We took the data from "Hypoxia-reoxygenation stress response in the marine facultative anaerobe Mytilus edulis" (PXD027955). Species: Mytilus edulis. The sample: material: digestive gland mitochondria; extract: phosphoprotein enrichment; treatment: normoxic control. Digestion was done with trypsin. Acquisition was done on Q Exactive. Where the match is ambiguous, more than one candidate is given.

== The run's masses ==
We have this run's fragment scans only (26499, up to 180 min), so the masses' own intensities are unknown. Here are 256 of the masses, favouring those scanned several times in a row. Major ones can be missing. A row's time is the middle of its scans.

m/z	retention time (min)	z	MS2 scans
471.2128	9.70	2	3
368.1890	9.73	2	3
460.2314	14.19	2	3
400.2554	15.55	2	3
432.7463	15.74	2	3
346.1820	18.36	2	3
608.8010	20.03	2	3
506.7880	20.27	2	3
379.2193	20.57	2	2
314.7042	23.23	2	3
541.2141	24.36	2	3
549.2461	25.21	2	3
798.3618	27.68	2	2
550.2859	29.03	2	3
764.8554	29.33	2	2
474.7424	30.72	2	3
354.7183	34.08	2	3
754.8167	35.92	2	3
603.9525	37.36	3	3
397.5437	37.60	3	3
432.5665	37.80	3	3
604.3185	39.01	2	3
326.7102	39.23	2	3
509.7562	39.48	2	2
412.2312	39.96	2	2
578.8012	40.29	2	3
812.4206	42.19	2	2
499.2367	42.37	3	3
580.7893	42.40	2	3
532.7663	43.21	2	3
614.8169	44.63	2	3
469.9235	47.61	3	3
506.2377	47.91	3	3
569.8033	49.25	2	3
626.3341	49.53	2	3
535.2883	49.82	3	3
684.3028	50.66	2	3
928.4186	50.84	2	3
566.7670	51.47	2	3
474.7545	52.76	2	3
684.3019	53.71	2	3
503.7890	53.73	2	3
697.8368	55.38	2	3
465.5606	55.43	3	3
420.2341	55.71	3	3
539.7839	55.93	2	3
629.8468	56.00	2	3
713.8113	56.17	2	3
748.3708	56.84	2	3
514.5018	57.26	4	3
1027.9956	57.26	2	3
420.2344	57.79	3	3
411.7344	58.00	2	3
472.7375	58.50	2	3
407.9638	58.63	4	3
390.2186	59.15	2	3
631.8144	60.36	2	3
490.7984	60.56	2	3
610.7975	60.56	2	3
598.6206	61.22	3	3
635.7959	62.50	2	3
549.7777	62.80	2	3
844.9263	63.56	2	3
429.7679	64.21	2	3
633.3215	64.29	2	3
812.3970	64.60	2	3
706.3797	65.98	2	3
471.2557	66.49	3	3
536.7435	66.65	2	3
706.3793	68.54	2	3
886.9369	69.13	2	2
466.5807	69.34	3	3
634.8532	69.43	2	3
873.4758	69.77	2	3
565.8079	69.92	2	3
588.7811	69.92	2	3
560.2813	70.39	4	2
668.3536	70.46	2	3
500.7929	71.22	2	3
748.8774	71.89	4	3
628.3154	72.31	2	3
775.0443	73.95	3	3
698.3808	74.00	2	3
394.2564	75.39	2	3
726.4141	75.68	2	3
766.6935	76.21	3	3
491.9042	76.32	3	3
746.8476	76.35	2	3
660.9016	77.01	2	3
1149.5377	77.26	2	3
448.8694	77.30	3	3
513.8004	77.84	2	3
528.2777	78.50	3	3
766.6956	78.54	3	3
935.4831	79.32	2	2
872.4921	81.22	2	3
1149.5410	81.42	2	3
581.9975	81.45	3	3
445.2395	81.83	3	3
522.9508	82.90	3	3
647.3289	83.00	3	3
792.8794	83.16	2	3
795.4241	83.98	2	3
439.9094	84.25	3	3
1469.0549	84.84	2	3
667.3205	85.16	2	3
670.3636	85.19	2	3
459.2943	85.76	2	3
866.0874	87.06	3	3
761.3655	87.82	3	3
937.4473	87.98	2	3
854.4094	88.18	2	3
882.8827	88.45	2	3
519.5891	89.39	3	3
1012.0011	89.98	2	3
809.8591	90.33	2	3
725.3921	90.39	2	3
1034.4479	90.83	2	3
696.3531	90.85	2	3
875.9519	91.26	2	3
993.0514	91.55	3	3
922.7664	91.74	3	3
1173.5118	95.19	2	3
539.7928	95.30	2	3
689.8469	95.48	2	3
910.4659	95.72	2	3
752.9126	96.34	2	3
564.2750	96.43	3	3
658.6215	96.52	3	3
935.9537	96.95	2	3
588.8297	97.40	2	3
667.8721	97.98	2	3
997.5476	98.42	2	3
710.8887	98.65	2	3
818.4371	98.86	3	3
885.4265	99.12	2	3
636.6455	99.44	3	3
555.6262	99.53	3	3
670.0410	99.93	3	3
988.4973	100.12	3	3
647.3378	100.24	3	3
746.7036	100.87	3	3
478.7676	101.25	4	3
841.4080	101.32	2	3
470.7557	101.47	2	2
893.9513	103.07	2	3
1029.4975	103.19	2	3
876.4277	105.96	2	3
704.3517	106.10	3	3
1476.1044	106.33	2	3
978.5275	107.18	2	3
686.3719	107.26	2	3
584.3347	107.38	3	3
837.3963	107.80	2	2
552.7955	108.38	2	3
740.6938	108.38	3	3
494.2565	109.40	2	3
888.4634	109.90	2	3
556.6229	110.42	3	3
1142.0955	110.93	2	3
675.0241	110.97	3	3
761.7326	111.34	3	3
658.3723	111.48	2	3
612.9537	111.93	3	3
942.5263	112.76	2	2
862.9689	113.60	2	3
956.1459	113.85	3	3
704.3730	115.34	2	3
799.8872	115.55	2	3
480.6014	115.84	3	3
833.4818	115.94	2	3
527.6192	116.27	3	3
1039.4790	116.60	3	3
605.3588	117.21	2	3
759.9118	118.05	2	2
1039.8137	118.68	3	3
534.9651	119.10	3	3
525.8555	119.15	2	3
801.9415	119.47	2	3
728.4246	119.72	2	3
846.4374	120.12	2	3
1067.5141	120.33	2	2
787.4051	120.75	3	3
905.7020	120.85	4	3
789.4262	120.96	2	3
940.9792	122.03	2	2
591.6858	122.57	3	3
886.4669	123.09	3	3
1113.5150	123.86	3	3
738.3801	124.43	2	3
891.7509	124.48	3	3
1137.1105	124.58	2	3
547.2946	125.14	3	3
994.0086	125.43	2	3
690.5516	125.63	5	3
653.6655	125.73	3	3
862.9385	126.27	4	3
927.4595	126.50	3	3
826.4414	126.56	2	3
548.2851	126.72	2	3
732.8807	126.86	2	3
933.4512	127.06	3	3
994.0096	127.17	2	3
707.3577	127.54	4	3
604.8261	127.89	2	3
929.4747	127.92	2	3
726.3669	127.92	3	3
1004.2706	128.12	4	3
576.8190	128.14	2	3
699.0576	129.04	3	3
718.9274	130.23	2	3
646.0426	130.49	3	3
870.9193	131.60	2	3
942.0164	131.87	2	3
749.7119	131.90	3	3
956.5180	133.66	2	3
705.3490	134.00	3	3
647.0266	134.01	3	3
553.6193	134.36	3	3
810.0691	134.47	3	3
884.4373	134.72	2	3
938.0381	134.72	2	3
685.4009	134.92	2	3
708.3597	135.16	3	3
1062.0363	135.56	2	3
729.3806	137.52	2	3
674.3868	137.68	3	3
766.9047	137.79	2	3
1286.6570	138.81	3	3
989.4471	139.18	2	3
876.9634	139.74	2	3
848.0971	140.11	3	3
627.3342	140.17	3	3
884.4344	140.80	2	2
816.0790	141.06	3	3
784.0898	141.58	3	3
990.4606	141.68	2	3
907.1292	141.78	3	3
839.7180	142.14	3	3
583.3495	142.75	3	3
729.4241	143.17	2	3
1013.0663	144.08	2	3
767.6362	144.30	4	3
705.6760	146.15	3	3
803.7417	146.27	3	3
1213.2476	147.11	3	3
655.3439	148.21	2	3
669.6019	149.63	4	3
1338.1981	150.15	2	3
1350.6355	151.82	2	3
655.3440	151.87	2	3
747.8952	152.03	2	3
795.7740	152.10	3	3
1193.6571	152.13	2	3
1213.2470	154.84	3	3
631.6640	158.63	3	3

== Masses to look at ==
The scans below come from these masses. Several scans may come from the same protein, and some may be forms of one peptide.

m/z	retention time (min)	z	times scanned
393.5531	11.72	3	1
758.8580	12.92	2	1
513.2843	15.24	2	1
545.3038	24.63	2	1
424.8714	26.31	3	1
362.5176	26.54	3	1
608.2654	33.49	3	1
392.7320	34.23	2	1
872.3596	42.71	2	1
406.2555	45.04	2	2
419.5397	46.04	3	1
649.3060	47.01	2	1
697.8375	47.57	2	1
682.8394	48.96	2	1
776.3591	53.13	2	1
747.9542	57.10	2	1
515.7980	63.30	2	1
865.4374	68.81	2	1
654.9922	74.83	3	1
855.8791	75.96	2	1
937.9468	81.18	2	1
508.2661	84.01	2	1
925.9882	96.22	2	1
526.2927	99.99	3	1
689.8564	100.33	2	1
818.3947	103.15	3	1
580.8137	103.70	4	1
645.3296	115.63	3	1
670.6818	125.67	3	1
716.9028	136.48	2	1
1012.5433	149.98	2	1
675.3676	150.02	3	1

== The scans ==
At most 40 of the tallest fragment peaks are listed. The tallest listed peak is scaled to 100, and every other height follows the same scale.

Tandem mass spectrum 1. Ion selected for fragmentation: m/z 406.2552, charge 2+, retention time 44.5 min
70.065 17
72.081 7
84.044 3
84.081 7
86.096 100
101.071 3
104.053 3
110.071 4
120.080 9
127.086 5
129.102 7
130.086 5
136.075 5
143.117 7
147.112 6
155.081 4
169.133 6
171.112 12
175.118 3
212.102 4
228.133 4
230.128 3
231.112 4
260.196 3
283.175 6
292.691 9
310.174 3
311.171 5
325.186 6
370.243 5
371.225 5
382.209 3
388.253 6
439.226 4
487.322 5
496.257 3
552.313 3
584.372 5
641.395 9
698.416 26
Annotation: 147.112: y1 | 260.196: y2 | 388.253: y3 | 487.322: y4 | 584.372: y5 | 292.691: y5²⁺ | 641.395: y6 | 698.416: y7 | 171.112: b2 | 228.133: b3 | 325.186: b4 | 552.313: b6 | 129.102: y1-H2O | 130.086: y1-NH3 | 370.243: y3-H2O | 371.225: y3-NH3 | 143.117: a2 | 127.086: internal GP-CO | 155.081: internal GP | 212.102: internal GGP | 311.171: internal GGPV | 382.209: internal GPVQ | 70.065: P immonium | 72.081: V immonium | 84.044: Q-NH3 immonium | 84.081: K-NH3 immonium | 86.096: L/I immonium | 101.071: Q immonium
Candidates:
1. LGGPVQLK, probability 0.99

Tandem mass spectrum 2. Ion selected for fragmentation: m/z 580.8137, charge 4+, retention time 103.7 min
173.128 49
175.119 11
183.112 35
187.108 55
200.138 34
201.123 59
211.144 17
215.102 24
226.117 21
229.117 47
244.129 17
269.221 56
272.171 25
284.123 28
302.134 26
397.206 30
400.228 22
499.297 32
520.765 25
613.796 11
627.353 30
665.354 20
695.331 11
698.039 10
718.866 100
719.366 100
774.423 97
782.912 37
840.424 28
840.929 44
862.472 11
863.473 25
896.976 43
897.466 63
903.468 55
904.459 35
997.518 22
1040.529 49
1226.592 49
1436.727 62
Annotation: 175.119: y1 | 272.171: y2 | 400.228: y3 | 499.297: y4 | 627.353: y5 | 774.423: y6 | 903.468: y7 | 1040.529: y8 | 520.765: y8²⁺ | 1226.592: y10 | 613.796: y10²⁺ | 1436.727: y12 | 718.866: y12²⁺ | 782.912: y13²⁺ | 840.424: y14²⁺ | 896.976: y15²⁺ | 698.039: y18³⁺ | 229.117: b2 | 397.206: b4-H2O | 201.123: a2 | 187.108: internal VS | 211.144: internal PL | 215.102: internal DV | 226.117: internal QP | 244.129: internal DK | 284.123: internal DVS-H2O | 302.134: internal DVS | 719.366: y12²⁺+i | 840.929: y14²⁺+i
Candidates:
1. LDVSILDKPLGEHEFQVQPR, probability 0.99

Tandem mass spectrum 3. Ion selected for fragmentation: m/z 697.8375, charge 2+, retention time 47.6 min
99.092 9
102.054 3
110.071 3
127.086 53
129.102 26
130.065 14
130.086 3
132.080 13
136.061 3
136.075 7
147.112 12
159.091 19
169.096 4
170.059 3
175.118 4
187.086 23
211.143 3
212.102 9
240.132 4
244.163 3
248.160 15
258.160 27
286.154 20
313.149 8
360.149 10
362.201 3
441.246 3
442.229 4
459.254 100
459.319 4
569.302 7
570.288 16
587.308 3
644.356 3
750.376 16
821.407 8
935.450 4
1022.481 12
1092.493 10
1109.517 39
Annotation: 147.112: y1 | 248.160: y2 | 362.201: y3 | 459.254: y4 | 587.308: y5 | 750.376: y6 | 821.407: y7 | 935.450: y8 | 1022.481: y9 | 1109.517: y10 | 286.154: b2 | 129.102: y1-H2O | 130.086: y1-NH3 | 441.246: y4-H2O | 442.229: y4-NH3 | 569.302: y5-H2O | 570.288: y5-NH3 | 1092.493: y10-NH3 | 258.160: a2 | 212.102: internal PN | 313.149: internal PNT | 360.149: internal SSNA | 136.075: Y immonium | 159.091: W immonium
Candidates:
1. VWSSNAYQPNTK, probability 0.99

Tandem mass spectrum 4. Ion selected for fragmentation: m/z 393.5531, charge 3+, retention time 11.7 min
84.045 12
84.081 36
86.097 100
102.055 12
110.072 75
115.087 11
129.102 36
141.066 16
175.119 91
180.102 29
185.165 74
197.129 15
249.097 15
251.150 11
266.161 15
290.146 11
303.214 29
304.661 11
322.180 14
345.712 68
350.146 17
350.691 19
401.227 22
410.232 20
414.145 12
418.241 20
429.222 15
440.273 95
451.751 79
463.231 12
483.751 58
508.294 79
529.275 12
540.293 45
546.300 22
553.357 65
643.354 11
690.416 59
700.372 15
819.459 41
Annotation: 175.119: y1 | 303.214: y2 | 440.273: y3 | 553.357: y4 | 690.416: y5 | 345.712: y5²⁺ | 819.459: y6 | 410.232: y6²⁺ | 483.751: y7²⁺ | 540.293: y8²⁺ | 401.227: y6-H2O²⁺ | 451.751: y7-CH4SO²⁺ | 508.294: y8-CH4SO²⁺ | 185.165: a2 | 251.150: internal HI | 266.161: internal HK | 414.145: internal M[Oxidation]EH | 84.045: E-H2O immonium | 84.081: K-NH3 immonium | 86.097: L/I immonium | 102.055: E immonium | 110.072: H immonium
Candidates:
1. VLM[Oxidation]EHIHKR, probability 0.99

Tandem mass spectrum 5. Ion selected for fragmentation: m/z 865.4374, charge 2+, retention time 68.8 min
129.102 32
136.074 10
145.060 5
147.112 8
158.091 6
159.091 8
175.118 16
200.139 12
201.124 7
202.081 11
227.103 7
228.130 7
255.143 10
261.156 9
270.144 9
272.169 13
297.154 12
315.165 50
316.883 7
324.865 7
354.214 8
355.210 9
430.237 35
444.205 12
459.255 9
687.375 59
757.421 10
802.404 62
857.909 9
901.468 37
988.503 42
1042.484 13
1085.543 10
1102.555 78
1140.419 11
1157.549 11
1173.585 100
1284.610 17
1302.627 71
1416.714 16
Annotation: 175.118: y1 | 272.169: y2 | 430.237: y4 | 687.375: y7 | 802.404: y8 | 901.468: y9 | 988.503: y10 | 1102.555: y11 | 1173.585: y12 | 1302.627: y13 | 201.124: b2 | 315.165: b3 | 158.091: y1-NH3 | 255.143: y2-NH3 | 355.210: y3-H2O | 1284.610: y13-H2O | 297.154: b3-H2O | 145.060: internal SG | 202.081: internal SN | 444.205: internal SNLE
Candidates:
1. ISNLEANSVDSGIGTPR, probability 0.99

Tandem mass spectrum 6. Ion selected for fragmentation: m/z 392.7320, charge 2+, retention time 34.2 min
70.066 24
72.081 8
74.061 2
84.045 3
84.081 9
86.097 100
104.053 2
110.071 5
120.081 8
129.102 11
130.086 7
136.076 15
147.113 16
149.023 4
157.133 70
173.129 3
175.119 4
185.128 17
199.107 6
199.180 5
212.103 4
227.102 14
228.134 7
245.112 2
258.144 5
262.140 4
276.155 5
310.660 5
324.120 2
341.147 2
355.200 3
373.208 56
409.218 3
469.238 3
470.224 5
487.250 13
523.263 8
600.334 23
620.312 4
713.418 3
Annotation: 147.113: y1 | 276.155: y2 | 373.208: y3 | 487.250: y4 | 600.334: y5 | 713.418: y6 | 185.128: b2 | 129.102: y1-H2O | 130.086: y1-NH3 | 258.144: y2-H2O | 355.200: y3-H2O | 469.238: y4-H2O | 470.224: y4-NH3 | 157.133: a2 | 199.107: internal PE-CO | 212.103: internal NP | 227.102: internal PE | 228.134: internal LN | 341.147: internal NPE | 70.066: P immonium | 84.045: E-H2O immonium | 84.081: K-NH3 immonium | 86.097: L/I immonium
Candidates:
1. ALLNPEK, probability 0.99

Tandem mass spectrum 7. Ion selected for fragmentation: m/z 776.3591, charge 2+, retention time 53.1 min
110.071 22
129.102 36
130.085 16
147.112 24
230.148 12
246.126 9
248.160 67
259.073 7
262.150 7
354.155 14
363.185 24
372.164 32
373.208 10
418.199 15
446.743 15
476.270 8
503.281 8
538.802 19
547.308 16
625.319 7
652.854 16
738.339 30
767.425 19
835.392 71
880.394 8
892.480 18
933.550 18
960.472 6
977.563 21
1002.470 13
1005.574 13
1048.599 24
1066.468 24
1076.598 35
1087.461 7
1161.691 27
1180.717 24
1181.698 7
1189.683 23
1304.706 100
Annotation: 147.112: y1 | 373.208: y3 | 880.394: y8 | 1066.468: y10 | 129.102: y1-H2O | 130.085: y1-NH3 | 1002.470: y10-CH4SO | 230.148: a3
Candidates:
1. GTVDLGESTAM[Oxidation]TPEK, probability 0.50

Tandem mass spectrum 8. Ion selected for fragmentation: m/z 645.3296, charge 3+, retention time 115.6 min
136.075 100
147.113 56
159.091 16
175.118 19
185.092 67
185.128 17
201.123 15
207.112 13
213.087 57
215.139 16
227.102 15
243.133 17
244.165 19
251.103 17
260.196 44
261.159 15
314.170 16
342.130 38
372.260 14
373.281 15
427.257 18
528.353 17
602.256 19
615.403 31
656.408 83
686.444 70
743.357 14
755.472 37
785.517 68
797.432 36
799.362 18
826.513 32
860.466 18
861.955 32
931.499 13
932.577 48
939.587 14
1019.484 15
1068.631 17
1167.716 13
Annotation: 147.113: y1 | 260.196: y2 | 373.281: y3 | 615.403: y5 | 686.444: y6 | 785.517: y7 | 932.577: y8 | 213.087: b2 | 342.130: b3 | 185.092: a2 | 185.128: internal AL | 215.139: internal LE-CO | 227.102: internal PE | 243.133: internal LE | 314.170: internal ALE | 427.257: internal ALEL
Candidates:
1. DPESSENDKFVALELLK, probability 0.99

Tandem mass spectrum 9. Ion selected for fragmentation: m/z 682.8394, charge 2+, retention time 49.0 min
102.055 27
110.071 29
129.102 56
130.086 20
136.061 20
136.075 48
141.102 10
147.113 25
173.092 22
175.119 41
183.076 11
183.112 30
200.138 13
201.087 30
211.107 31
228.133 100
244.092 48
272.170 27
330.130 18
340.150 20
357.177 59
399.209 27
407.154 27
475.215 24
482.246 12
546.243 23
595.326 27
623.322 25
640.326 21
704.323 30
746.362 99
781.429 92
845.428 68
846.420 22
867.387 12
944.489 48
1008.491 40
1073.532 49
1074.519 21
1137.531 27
Annotation: 175.119: y1 | 399.209: y3 | 546.243: y4 | 746.362: y6 | 845.428: y7 | 1008.491: y8 | 1137.531: y9 | 228.133: b2 | 357.177: b3 | 482.246: y4-CH4SO | 595.326: y5-CH4SO | 781.429: y7-CH4SO | 944.489: y8-CH4SO | 1073.532: y9-CH4SO | 211.107: b2-NH3 | 340.150: b3-NH3 | 200.138: a2 | 244.092: internal NE | 407.154: internal NEY | 102.055: E immonium | 110.071: H immonium | 136.075: Y immonium
Candidates:
1. LNEYVSLM[Oxidation]SHR, probability 0.90

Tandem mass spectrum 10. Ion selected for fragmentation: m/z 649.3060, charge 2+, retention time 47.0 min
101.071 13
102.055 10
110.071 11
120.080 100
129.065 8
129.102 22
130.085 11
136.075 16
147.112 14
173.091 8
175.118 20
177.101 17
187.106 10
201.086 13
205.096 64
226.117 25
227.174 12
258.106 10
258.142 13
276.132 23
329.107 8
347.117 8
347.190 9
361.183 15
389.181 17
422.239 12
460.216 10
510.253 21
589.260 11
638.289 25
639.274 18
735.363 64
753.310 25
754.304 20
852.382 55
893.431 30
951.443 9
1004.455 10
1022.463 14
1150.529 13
Annotation: 147.112: y1 | 347.190: y3 | 510.253: y4 | 735.363: y6 | 893.431: y8 | 1150.529: y11 | 205.096: b2 | 276.132: b3 | 129.102: y1-H2O | 130.085: y1-NH3 | 258.142: y2-H2O | 177.101: a2 | 129.065: internal GA | 173.091: internal AE-CO | 201.086: internal AE | 226.117: internal PQ | 258.106: internal GAE | 389.181: internal PQY | 460.216: internal PQYA | 589.260: internal PQYAE | 101.071: Q immonium | 102.055: E immonium | 120.080: F immonium | 136.075: Y immonium
Candidates:
1. FGAEGTPQYAEK, probability 0.99

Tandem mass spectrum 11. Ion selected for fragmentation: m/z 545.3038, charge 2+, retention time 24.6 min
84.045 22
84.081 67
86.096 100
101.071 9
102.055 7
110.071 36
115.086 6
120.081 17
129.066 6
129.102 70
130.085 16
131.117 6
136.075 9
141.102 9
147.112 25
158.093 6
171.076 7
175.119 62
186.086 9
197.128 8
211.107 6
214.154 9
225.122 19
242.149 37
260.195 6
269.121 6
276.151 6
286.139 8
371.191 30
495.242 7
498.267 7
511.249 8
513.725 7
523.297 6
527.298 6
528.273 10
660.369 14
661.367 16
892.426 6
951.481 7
Annotation: nothing assigned
Candidates: not identified

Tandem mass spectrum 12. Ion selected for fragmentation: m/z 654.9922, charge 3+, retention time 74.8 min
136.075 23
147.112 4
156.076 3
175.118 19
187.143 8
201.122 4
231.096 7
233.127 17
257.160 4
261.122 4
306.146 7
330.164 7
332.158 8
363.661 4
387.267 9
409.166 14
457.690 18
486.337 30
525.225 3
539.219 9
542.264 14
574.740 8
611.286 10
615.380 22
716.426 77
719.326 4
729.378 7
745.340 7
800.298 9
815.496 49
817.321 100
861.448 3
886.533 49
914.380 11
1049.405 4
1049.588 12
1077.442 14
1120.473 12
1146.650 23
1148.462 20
Annotation: 175.118: y1 | 387.267: y3 | 486.337: y4 | 615.380: y5 | 716.426: y6 | 815.496: y7 | 886.533: y8 | 1049.588: y9 | 1146.650: y10 | 542.264: b5 | 817.321: b7 | 409.166: b7²⁺ | 914.380: b8 | 457.690: b8²⁺ | 1077.442: b9 | 539.219: b9²⁺ | 1148.462: b10 | 574.740: b10²⁺ | 257.160: y2-NH3 | 800.298: b7-NH3 | 1120.473: a10 | 201.122: internal VT | 231.096: internal TE | 233.127: internal PY-CO | 261.122: internal PY | 330.164: internal VTE | 332.158: internal PYA | 136.075: Y immonium
Candidates:
1. RPSSNC[Carbamidomethyl]DPYAVTEVIVR, probability 0.99

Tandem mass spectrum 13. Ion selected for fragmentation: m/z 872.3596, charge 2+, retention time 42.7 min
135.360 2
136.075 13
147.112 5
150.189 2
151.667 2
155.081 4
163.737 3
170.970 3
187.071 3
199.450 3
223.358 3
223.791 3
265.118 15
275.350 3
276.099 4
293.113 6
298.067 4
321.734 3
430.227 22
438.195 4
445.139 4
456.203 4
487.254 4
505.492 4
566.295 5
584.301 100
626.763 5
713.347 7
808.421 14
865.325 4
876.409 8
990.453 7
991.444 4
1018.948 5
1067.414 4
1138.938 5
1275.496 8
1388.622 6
Annotation: 147.112: y1 | 430.227: y4 | 487.254: y5 | 584.301: y6 | 713.347: y7 | 876.409: y8 | 990.453: y9 | 293.113: b2 | 566.295: y6-H2O | 265.118: a2 | 155.081: internal PG | 187.071: internal EG | 276.099: internal M[Oxidation]Q | 438.195: internal PGPGE | 136.075: Y immonium
Candidates:
1. YEGEM[Oxidation]QNYEPGPGEK, probability 0.99

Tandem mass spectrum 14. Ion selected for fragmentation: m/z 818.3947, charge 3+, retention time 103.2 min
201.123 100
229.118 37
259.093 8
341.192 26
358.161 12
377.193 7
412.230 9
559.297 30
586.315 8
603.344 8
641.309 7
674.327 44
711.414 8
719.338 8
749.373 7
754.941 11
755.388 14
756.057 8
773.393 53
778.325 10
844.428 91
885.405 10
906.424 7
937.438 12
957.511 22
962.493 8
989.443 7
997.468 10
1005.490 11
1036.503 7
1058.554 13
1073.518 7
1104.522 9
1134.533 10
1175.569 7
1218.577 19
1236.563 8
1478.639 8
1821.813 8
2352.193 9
Annotation: 341.192: y3 | 412.230: y4 | 559.297: y5 | 674.327: y6 | 773.393: y7 | 844.428: y8 | 957.511: y9 | 1058.554: y10 | 1218.577: y11 | 229.118: b2 | 358.161: b3 | 778.325: b6 | 906.424: b7 | 1005.490: b8 | 1134.533: b9 | 755.388: y7-H2O | 1104.522: y19-NH3²⁺ | 1478.639: b12-H2O | 201.123: a2 | 259.093: internal EE
Candidates:
1. DIEEQYKVETC[Carbamidomethyl]TIAVDFAHGK, probability 0.99

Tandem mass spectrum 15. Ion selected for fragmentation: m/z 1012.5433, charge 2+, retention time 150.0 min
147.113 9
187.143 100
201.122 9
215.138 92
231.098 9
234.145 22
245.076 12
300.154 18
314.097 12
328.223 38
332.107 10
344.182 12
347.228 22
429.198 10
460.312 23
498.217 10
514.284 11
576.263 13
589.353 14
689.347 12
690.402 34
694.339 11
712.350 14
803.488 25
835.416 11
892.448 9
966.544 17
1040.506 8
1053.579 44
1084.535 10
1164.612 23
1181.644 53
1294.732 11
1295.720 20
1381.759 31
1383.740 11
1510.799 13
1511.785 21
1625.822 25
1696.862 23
Annotation: 147.113: y1 | 234.145: y2 | 347.228: y3 | 460.312: y4 | 589.353: y5 | 690.402: y6 | 803.488: y7 | 966.544: y8 | 1053.579: y9 | 1181.644: y10 | 1294.732: y11 | 1381.759: y12 | 1510.799: y13 | 1625.822: y14 | 1696.862: y15 | 215.138: b2 | 328.223: b3 | 514.284: b5 | 1164.612: y10-NH3 | 712.350: b7-H2O | 187.143: a2 | 201.122: internal SI | 231.098: internal TE | 245.076: internal DE | 300.154: internal LAD | 314.097: internal DES-H2O | 332.107: internal DES | 344.182: internal ITE | 429.198: internal LADE
Candidates:
1. TILADESIQSYITELLSK, probability 0.99

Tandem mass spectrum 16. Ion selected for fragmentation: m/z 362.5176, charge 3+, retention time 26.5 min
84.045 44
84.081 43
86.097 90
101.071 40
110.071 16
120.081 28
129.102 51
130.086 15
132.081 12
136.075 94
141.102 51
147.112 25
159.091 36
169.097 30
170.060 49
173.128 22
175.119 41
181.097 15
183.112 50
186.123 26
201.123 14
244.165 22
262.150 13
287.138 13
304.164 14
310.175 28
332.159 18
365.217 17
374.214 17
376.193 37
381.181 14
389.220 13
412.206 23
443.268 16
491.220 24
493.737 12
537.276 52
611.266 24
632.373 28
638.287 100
Annotation: nothing assigned
Candidates: no peptide assigned

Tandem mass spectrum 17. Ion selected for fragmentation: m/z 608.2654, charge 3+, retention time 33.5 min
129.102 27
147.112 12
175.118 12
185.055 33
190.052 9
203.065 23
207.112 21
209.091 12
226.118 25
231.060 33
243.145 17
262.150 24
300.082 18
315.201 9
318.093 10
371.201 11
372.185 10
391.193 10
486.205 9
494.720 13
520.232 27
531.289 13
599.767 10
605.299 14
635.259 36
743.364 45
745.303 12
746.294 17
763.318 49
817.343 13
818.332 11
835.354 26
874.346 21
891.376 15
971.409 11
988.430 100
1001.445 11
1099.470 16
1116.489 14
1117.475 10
Annotation: 175.118: y1 | 262.150: y2 | 391.193: y3 | 520.232: y4 | 635.259: y5 | 763.318: y6 | 891.376: y7 | 988.430: y8 | 494.720: y8²⁺ | 1116.489: y9 | 231.060: b2 | 318.093: b3 | 835.354: b7 | 745.303: y6-H2O | 746.294: y6-NH3 | 874.346: y7-NH3 | 971.409: y8-NH3 | 486.205: y8-NH3²⁺ | 1099.470: y9-NH3 | 300.082: b3-H2O | 817.343: b7-H2O | 818.332: b7-NH3 | 203.065: a2 | 226.118: internal QP | 243.145: internal NK | 371.201: internal NKQ
Candidates:
1. DDSFNKQPQQDEESR, probability 0.99

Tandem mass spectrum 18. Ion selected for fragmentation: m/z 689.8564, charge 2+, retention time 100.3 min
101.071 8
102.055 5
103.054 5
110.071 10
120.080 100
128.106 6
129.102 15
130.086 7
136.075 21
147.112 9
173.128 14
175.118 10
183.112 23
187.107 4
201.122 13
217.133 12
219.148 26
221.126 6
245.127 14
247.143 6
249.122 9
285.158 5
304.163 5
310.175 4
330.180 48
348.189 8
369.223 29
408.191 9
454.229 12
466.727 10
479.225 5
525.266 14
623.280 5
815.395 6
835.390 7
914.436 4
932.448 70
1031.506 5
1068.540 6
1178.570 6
Annotation: 147.112: y1 | 310.175: y2 | 454.229: y4 | 525.266: y5 | 835.390: y7 | 932.448: y8 | 466.727: y8²⁺ | 1031.506: y9 | 1178.570: y10 | 201.122: b2 | 348.189: b3 | 129.102: y1-H2O | 130.086: y1-NH3 | 914.436: y8-H2O | 183.112: b2-H2O | 330.180: b3-H2O | 173.128: a2 | 217.133: internal PF-CO | 219.148: internal FV-CO | 221.126: internal TF-CO | 245.127: internal PF | 247.143: internal FV | 249.122: internal TF | 408.191: internal PFY | 479.225: internal PFYA | 623.280: internal PFYAGS | 120.080: F immonium | 136.075: Y immonium
Candidates:
1. VTFVPFYAGSYK, probability 0.99

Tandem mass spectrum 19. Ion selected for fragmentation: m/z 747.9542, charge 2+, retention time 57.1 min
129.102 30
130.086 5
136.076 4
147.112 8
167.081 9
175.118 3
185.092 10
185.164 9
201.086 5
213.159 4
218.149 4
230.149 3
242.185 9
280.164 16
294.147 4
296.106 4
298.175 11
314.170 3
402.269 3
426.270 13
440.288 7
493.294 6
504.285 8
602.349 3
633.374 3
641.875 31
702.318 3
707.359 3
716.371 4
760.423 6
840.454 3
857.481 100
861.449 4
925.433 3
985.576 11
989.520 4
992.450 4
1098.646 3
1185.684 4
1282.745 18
Annotation: 175.118: y1 | 760.423: y8 | 857.481: y9 | 985.576: y10 | 493.294: y10²⁺ | 1185.684: y12 | 1282.745: y13 | 641.875: y13²⁺ | 213.159: b2 | 840.454: y9-NH3 | 185.164: a2 | 167.081: internal PS-H2O | 185.092: internal PS | 242.185: internal LK | 280.164: internal PSL-H2O | 298.175: internal PSL | 426.270: internal PSLK
Candidates:
1. IVPSLKPGAGVVTTR, probability 0.99
Probably co-isolated: EALEKEYEPLM[Oxidation]K/2 at m/z 748.37, with 147.112: y1 | 201.086: b2 | 294.147: y2 | 314.170: b3 | 504.285: y4 | 925.433: y7 | 992.450: b8

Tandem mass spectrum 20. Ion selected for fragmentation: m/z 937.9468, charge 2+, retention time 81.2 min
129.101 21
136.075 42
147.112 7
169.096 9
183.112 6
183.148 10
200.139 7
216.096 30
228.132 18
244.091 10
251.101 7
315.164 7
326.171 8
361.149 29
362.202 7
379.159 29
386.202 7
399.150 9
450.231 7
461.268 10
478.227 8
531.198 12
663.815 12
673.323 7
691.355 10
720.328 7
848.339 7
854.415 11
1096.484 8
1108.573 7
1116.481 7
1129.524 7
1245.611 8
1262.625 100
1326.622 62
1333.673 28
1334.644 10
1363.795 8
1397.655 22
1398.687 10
Annotation: 147.112: y1 | 362.202: y3 | 461.268: y4 | 691.355: y6 | 854.415: y7 | 1116.481: y9 | 1326.622: y11 | 663.815: y11²⁺ | 1397.655: y12 | 251.101: b2 | 379.159: b3 | 478.227: b4 | 129.101: y1-H2O | 1262.625: y11-CH4SO | 361.149: b3-H2O | 450.231: a4 | 169.096: internal AP | 200.139: internal QV-CO | 216.096: internal SQ | 228.132: internal QV | 315.164: internal SQV | 326.171: internal PLD | 386.202: internal SQVA | 136.075: Y immonium
Candidates:
1. YSQVAPLDM[Oxidation]YTEVNTK, probability 0.99

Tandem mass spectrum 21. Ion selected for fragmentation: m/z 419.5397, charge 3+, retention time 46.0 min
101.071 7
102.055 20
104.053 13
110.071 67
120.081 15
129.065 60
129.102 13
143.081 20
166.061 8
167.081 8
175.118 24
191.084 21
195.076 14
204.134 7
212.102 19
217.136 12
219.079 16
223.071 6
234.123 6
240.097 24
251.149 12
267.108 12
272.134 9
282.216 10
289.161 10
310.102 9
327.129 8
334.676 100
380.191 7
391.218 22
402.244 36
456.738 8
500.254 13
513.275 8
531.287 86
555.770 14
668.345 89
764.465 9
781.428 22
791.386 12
Annotation: 175.118: y1 | 289.161: y2 | 402.244: y3 | 531.287: y4 | 668.345: y5 | 334.676: y5²⁺ | 781.428: y6 | 391.218: y6²⁺ | 456.738: y7²⁺ | 500.254: y8²⁺ | 272.134: y2-NH3 | 513.275: y4-H2O | 555.770: y9-NH3²⁺ | 240.097: b2-H2O | 327.129: b3-H2O | 102.055: a1 | 191.084: internal SM-CO | 219.079: internal SM | 251.149: internal IH | 267.108: internal HE | 380.191: internal IHE | 101.071: Q immonium | 104.053: M immonium | 110.071: H immonium
Candidates:
1. EQSMIHELNR, probability 0.99

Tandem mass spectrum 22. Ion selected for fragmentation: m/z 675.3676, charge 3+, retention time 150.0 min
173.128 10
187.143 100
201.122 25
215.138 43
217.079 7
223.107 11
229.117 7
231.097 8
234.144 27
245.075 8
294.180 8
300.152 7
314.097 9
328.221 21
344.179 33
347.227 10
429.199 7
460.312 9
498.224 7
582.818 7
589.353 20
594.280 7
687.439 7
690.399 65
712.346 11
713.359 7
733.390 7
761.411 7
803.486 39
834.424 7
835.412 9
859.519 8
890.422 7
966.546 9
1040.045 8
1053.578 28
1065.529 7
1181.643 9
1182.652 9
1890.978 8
Same neutral mass as scan 15, at another charge and at about the same time. The peaks in common include that scan's y3, y4, y5, y6, y7, y8, y9 and y10.
Annotation: 234.144: y2 | 347.227: y3 | 460.312: y4 | 589.353: y5 | 690.399: y6 | 803.486: y7 | 966.546: y8 | 1053.578: y9 | 1181.643: y10 | 215.138: b2 | 328.221: b3 | 712.346: b7-H2O | 187.143: a2 | 173.128: internal SI-CO | 201.122: internal SI | 217.079: internal ES | 231.097: internal TE | 245.075: internal DE | 300.152: internal LAD | 344.179: internal ITE | 429.199: internal LADE | 1182.652: y10+i
Candidates:
1. TILADESIQSYITELLSK, probability 0.99

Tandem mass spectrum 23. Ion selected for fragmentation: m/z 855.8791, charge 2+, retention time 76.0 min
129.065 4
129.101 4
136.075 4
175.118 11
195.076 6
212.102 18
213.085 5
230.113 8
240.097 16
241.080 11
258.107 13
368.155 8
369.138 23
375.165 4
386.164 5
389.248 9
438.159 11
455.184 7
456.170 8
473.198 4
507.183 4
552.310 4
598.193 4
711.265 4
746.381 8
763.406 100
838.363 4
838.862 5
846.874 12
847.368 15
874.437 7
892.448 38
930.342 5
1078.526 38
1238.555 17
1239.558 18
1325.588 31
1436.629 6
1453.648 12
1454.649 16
Annotation: 175.118: y1 | 389.248: y3 | 552.310: y4 | 763.406: y6 | 892.448: y7 | 1078.526: y8 | 1238.555: y9 | 1325.588: y10 | 1453.648: y11 | 258.107: b2 | 386.164: b3 | 473.198: b4 | 746.381: y6-NH3 | 874.437: y7-H2O | 1436.629: y11-NH3 | 240.097: b2-H2O | 241.080: b2-NH3 | 368.155: b3-H2O | 369.138: b3-NH3 | 455.184: b4-H2O | 456.170: b4-NH3 | 930.342: b7-H2O | 230.113: a2 | 846.874: parent-H2O²⁺ | 847.368: parent-NH3²⁺ | 212.102: internal PN | 375.165: internal PNY | 136.075: Y immonium | 1239.558: y9+i | 1454.649: y11+i
Candidates:
1. QEQSC[Carbamidomethyl]WEPNYTIR, probability 0.99

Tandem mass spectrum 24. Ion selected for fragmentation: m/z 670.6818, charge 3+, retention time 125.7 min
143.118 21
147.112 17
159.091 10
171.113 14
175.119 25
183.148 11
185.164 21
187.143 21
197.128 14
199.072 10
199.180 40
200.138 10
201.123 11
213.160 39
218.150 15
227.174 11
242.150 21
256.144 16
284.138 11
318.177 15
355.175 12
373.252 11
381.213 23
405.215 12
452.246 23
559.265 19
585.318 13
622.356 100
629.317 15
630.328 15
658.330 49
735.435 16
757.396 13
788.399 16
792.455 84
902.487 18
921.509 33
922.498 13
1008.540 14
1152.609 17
Annotation: 147.112: y1 | 218.150: y2 | 381.213: y3 | 452.246: y4 | 622.356: y6 | 735.435: y7 | 792.455: y8 | 921.509: y9 | 1008.540: y10 | 1152.609: y12 | 559.265: b5 | 658.330: b6 | 757.396: b7 | 200.138: y2-H2O | 201.123: y2-NH3 | 284.138: b3-H2O | 143.118: internal AV-CO | 171.113: internal AV | 242.150: internal GLA | 355.175: internal PWA | 405.215: internal GLAY | 159.091: W immonium
Candidates:
1. FGPWAVVTGSSEGIGLAYAK, probability 0.99

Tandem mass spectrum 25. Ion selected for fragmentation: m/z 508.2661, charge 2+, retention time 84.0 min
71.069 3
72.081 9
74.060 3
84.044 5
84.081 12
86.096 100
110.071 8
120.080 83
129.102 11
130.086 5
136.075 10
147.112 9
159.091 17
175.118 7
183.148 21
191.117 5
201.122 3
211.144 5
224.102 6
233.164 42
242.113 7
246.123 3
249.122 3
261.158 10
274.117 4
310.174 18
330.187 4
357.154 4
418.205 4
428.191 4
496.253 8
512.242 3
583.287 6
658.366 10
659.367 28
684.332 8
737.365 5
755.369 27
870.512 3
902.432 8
Annotation: 147.112: y1 | 310.174: y2 | 496.253: y3 | 583.287: y4 | 684.332: y5 | 755.369: y6 | 902.432: y7 | 261.158: b2 | 129.102: y1-H2O | 130.086: y1-NH3 | 737.365: y6-H2O | 233.164: a2 | 246.123: internal SW-CO | 274.117: internal SW | 74.060: T immonium | 84.081: K-NH3 immonium | 86.096: L/I immonium | 120.080: F immonium | 136.075: Y immonium | 159.091: W immonium
Candidates:
1. LFATSWYK, probability 0.99

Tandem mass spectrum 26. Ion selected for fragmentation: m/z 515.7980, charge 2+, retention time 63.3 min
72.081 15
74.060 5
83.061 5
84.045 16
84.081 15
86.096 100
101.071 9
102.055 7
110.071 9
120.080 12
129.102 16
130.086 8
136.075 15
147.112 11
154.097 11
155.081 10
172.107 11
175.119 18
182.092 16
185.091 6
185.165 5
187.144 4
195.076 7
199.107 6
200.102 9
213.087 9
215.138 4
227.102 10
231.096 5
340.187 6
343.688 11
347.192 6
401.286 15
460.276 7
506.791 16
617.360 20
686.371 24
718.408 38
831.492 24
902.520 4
Annotation: 175.119: y1 | 401.286: y3 | 617.360: y5 | 718.408: y6 | 831.492: y7 | 200.102: b2 | 182.092: b2-H2O | 101.071: a1 | 172.107: a2 | 506.791: parent-H2O²⁺ | 187.144: internal IT-CO | 215.138: internal IT | 74.060: T immonium | 84.045: Q-NH3 immonium | 86.096: L/I immonium
Candidates:
1. QAITTDIIR, probability 0.99

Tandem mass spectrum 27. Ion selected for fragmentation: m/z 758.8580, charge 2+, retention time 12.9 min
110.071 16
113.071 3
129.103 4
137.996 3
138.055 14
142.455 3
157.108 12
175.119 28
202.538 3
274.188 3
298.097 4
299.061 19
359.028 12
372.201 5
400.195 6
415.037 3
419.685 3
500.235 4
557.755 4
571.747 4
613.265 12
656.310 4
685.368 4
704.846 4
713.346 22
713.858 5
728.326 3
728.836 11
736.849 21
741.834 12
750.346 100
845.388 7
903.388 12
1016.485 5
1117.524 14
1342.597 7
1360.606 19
Annotation: 175.119: y1 | 274.188: y2 | 903.388: y7 | 1016.485: y8 | 1117.524: y9 | 1360.606: y11 | 400.195: b3 | 685.368: b6 | 845.388: b7 | 571.747: b9²⁺ | 1342.597: b11 | 157.108: y1-H2O | 500.235: y8-NH3²⁺ | 613.265: b10-H2O²⁺ | 372.201: a3 | 750.346: parent-NH3²⁺ | 298.097: internal C[Carbamidomethyl]H | 110.071: H immonium
Candidates:
1. RNETIAC[Carbamidomethyl]HC[Carbamidomethyl]TVR, probability 0.99

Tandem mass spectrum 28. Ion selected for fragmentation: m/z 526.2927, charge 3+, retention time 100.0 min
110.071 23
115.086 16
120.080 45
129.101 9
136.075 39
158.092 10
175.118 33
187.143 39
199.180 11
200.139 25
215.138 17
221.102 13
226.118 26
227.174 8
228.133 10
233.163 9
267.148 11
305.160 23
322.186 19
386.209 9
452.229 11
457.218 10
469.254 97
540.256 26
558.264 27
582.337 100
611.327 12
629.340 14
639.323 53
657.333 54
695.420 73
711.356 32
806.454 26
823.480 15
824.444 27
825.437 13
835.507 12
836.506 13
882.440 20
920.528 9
Annotation: 175.118: y1 | 322.186: y2 | 469.254: y3 | 582.337: y4 | 695.420: y5 | 823.480: y6 | 920.528: y7 | 457.218: b4 | 558.264: b5 | 657.333: b6 | 882.440: b8 | 158.092: y1-NH3 | 305.160: y2-NH3 | 452.229: y3-NH3 | 806.454: y6-NH3 | 540.256: b5-H2O | 639.323: b6-H2O | 629.340: a6 | 199.180: internal LI-CO | 226.118: internal PQ | 227.174: internal LI | 110.071: H immonium | 120.080: F immonium | 136.075: Y immonium
Candidates:
1. YGVHTVPQLIFFR, probability 0.99

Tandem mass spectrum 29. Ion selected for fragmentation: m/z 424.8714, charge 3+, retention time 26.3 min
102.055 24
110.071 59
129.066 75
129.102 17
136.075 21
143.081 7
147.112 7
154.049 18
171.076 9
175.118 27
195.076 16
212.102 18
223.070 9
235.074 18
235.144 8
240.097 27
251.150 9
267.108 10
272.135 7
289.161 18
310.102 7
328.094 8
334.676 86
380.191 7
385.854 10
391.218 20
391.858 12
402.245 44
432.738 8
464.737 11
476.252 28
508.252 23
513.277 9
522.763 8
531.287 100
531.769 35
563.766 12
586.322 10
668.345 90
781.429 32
Compared with scan 21, this peptide measures about 16.00 Da heavier. Recurring here: scan 21's y1, y2, y3, y4, y5, y5²⁺, y6 and y6²⁺. Shifted by that mass, divided by the ion's charge: scan 21's y7²⁺ to 464.737, y8²⁺ to 508.252.
Annotation: 175.118: y1 | 289.161: y2 | 402.245: y3 | 531.287: y4 | 668.345: y5 | 334.676: y5²⁺ | 781.429: y6 | 391.218: y6²⁺ | 464.737: y7²⁺ | 508.252: y8²⁺ | 272.135: y2-NH3 | 513.277: y4-H2O | 432.738: y7-CH4SO²⁺ | 476.252: y8-CH4SO²⁺ | 563.766: y9-NH3²⁺ | 240.097: b2-H2O | 102.055: a1 | 235.074: internal SM[Oxidation] | 251.150: internal IH | 267.108: internal HE | 380.191: internal IHE | 110.071: H immonium
Candidates:
1. EQSM[Oxidation]IHELNR, probability 0.99

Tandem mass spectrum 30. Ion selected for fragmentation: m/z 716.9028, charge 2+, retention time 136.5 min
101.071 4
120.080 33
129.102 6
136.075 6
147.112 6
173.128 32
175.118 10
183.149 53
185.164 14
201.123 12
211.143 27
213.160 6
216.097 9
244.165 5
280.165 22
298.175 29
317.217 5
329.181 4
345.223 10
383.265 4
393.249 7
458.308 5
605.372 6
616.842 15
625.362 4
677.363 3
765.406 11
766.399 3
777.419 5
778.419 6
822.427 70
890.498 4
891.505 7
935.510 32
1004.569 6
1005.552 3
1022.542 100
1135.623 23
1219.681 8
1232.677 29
Annotation: 175.118: y1 | 345.223: y3 | 458.308: y4 | 605.372: y5 | 765.406: y6 | 822.427: y7 | 935.510: y8 | 1022.542: y9 | 1135.623: y10 | 1232.677: y11 | 616.842: y11²⁺ | 201.123: b2 | 298.175: b3 | 280.165: b3-H2O | 393.249: b4-H2O | 173.128: a2 | 183.149: internal LP-CO | 211.143: internal LP | 120.080: F immonium
Candidates:
1. SLPLSIGC[Carbamidomethyl]FIGLR, probability 0.99

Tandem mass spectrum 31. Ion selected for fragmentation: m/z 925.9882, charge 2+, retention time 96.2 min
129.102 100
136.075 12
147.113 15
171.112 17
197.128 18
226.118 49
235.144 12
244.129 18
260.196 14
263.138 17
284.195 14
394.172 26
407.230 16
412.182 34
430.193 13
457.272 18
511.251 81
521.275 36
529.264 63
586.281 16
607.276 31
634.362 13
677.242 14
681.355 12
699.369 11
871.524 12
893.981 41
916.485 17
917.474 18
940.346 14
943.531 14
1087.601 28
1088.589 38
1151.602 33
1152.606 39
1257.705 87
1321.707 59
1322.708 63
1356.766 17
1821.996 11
Annotation: nothing assigned
Candidates: no confident match

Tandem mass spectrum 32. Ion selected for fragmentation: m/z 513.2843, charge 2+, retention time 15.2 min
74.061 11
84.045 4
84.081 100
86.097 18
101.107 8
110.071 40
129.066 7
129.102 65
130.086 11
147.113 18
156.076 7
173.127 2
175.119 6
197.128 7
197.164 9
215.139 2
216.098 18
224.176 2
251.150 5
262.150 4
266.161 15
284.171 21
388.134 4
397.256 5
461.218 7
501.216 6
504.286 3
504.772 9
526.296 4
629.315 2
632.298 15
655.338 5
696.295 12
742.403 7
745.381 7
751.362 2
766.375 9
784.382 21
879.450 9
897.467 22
Annotation: 147.113: y1 | 284.171: y2 | 397.256: y3 | 526.296: y4 | 655.338: y5 | 784.382: y6 | 897.467: y7 | 629.315: b5 | 742.403: b6 | 879.450: b7 | 129.102: y1-H2O | 130.086: y1-NH3 | 266.161: y2-H2O | 766.375: y6-H2O | 224.176: b2-H2O | 101.107: a1 | 504.286: parent-H2O²⁺ | 504.772: parent-NH3²⁺ | 251.150: internal IH | 388.134: internal EEE | 501.216: internal LEEE | 84.045: E-H2O immonium | 84.081: K-NH3 immonium | 86.097: L/I immonium | 110.071: H immonium
Candidates:
1. KLEEEIHK, probability 0.99

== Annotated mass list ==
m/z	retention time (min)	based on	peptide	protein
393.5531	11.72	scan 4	VLM[Oxidation]EHIHKR	Ribosomal protein L19 (A0A8S3V9Q3)
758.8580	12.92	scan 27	RNETIAC[Carbamidomethyl]HC[Carbamidomethyl]TVR	Large ribosomal subunit protein uL5 (A0A8S3QSS3)
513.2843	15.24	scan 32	KLEEEIHK	E4.2.1.2A (A0A8S3SXM3)
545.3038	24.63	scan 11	no label	-
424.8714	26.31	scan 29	EQSM[Oxidation]IHELNR	SEC61A (A0A8S3R770)
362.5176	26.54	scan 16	no label	-
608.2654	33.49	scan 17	DDSFNKQPQQDEESR	OCIA domain-containing protein (A0A8S3R6L1)
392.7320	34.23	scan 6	ALLNPEK	E4.2.1.2A (A0A8S3SXM3)
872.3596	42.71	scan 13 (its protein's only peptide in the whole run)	YEGEM[Oxidation]QNYEPGPGEK	HMGB2 (A0A8S3TJG9) (rests on one peptide)
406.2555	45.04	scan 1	LGGPVQLK	C2 domain-containing protein (A0A8S3V1I7)
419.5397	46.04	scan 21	EQSMIHELNR	SEC61A (A0A8S3R770)
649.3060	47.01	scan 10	FGAEGTPQYAEK	GTPase-activating protein and VPS9 domain-containing protein 1 (A0A8S3VPZ6)
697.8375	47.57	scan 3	VWSSNAYQPNTK	B30.2/SPRY domain-containing protein (A0A8S3UXC0)
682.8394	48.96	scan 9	LNEYVSLM[Oxidation]SHR	GPAT3_4 (A0A8S3PYT2)
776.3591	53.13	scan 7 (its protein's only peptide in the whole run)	GTVDLGESTAM[Oxidation]TPEK (uncertain)	RAB20 (A0A8S3QXM0), if the peptide is right (rests on one peptide)
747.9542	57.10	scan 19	IVPSLKPGAGVVTTR	Butanoate coenzyme A-transferase,4-hydroxybutyrate coenzyme A transferase (A0A8S3TKU3)
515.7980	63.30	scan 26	QAITTDIIR	Protein odr-4 homolog (A0A8S3TBL0)
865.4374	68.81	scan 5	ISNLEANSVDSGIGTPR	GTPase-activating protein and VPS9 domain-containing protein 1 (A0A8S3VPZ6)
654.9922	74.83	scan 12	RPSSNC[Carbamidomethyl]DPYAVTEVIVR	Glutamine synthetase (A0A8S3UFI2)
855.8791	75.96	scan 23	QEQSC[Carbamidomethyl]WEPNYTIR	Phospholipid scramblase (A0A8S3S7P0)
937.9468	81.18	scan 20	YSQVAPLDM[Oxidation]YTEVNTK	E4.2.1.2A (A0A8S3SXM3)
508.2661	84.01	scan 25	LFATSWYK	Thioredoxin domain-containing protein (A0A8S3SY22)
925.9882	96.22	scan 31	no label	-
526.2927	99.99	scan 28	YGVHTVPQLIFFR	Thioredoxin domain-containing protein (A0A8S3SY22)
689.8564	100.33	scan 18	VTFVPFYAGSYK	B30.2/SPRY domain-containing protein (A0A8S3UXC0)
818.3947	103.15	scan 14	DIEEQYKVETC[Carbamidomethyl]TIAVDFAHGK	Hydroxysteroid dehydrogenase-like protein 1,Very-long-chain 3-oxoacyl-CoA reductase,Very-long-chain 3-oxoacyl-CoA reductase-B,Inactive hydroxysteroid dehydrogenase-like protein 1 (A0A8S3T7W0)
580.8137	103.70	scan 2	LDVSILDKPLGEHEFQVQPR	B30.2/SPRY domain-containing protein (A0A8S3UXC0)
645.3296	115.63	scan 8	DPESSENDKFVALELLK	E4.2.1.2A (A0A8S3SXM3)
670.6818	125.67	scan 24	FGPWAVVTGSSEGIGLAYAK	Hydroxysteroid dehydrogenase-like protein 1,Very-long-chain 3-oxoacyl-CoA reductase,Very-long-chain 3-oxoacyl-CoA reductase-B,Inactive hydroxysteroid dehydrogenase-like protein 1 (A0A8S3T7W0)
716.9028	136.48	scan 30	SLPLSIGC[Carbamidomethyl]FIGLR	OCIA domain-containing protein (A0A8S3R6L1)
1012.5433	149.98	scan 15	TILADESIQSYITELLSK	Protein odr-4 homolog (A0A8S3TBL0)
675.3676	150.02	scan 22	TILADESIQSYITELLSK	Protein odr-4 homolog (A0A8S3TBL0)

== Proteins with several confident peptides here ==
- Scans 2, 3 and 18: 3 peptides of B30.2/SPRY domain-containing protein (MEDL_60654, A0A8S3UXC0). These scans cover residues 156-167 and 228-259 of its 478 residues.
- Scans 5 and 10: 2 peptides of GTPase-activating protein and VPS9 domain-containing protein 1 (MEDL_68692, A0A8S3VPZ6). These scans cover residues 235-246 and 935-951 of its 1602 residues.
- Scans 6, 8, 20 and 32: 4 peptides of E4.2.1.2A (MEDL_34923, A0A8S3SXM3). These scans cover residues 216-232, 286-301, 341-347 and 411-418 of its 658 residues.
- Scans 14 and 24: 2 peptides of Hydroxysteroid dehydrogenase-like protein 1,Very-long-chain 3-oxoacyl-CoA reductase,Very-long-chain 3-oxoacyl-CoA reductase-B,Inactive hydroxysteroid dehydrogenase-like protein 1 (MEDL_39692, A0A8S3T7W0). These scans cover residues 66-85 and 110-130 of its 386 residues.
- Scans 15, 22 and 26: 2 peptides of Protein odr-4 homolog (MEDL_40987, A0A8S3TBL0). These scans cover residues 4-21 and 311-319 of its 454 residues.
- Scans 17 and 30: 2 peptides of OCIA domain-containing protein (MEDL_19225, A0A8S3R6L1). These scans cover residues 71-83 and 251-265 of its 290 residues.
- Scans 25 and 28: 2 peptides of Thioredoxin domain-containing protein (MEDL_36441, A0A8S3SY22). These scans cover residues 93-105 and 1147-1154 of its 1689 residues.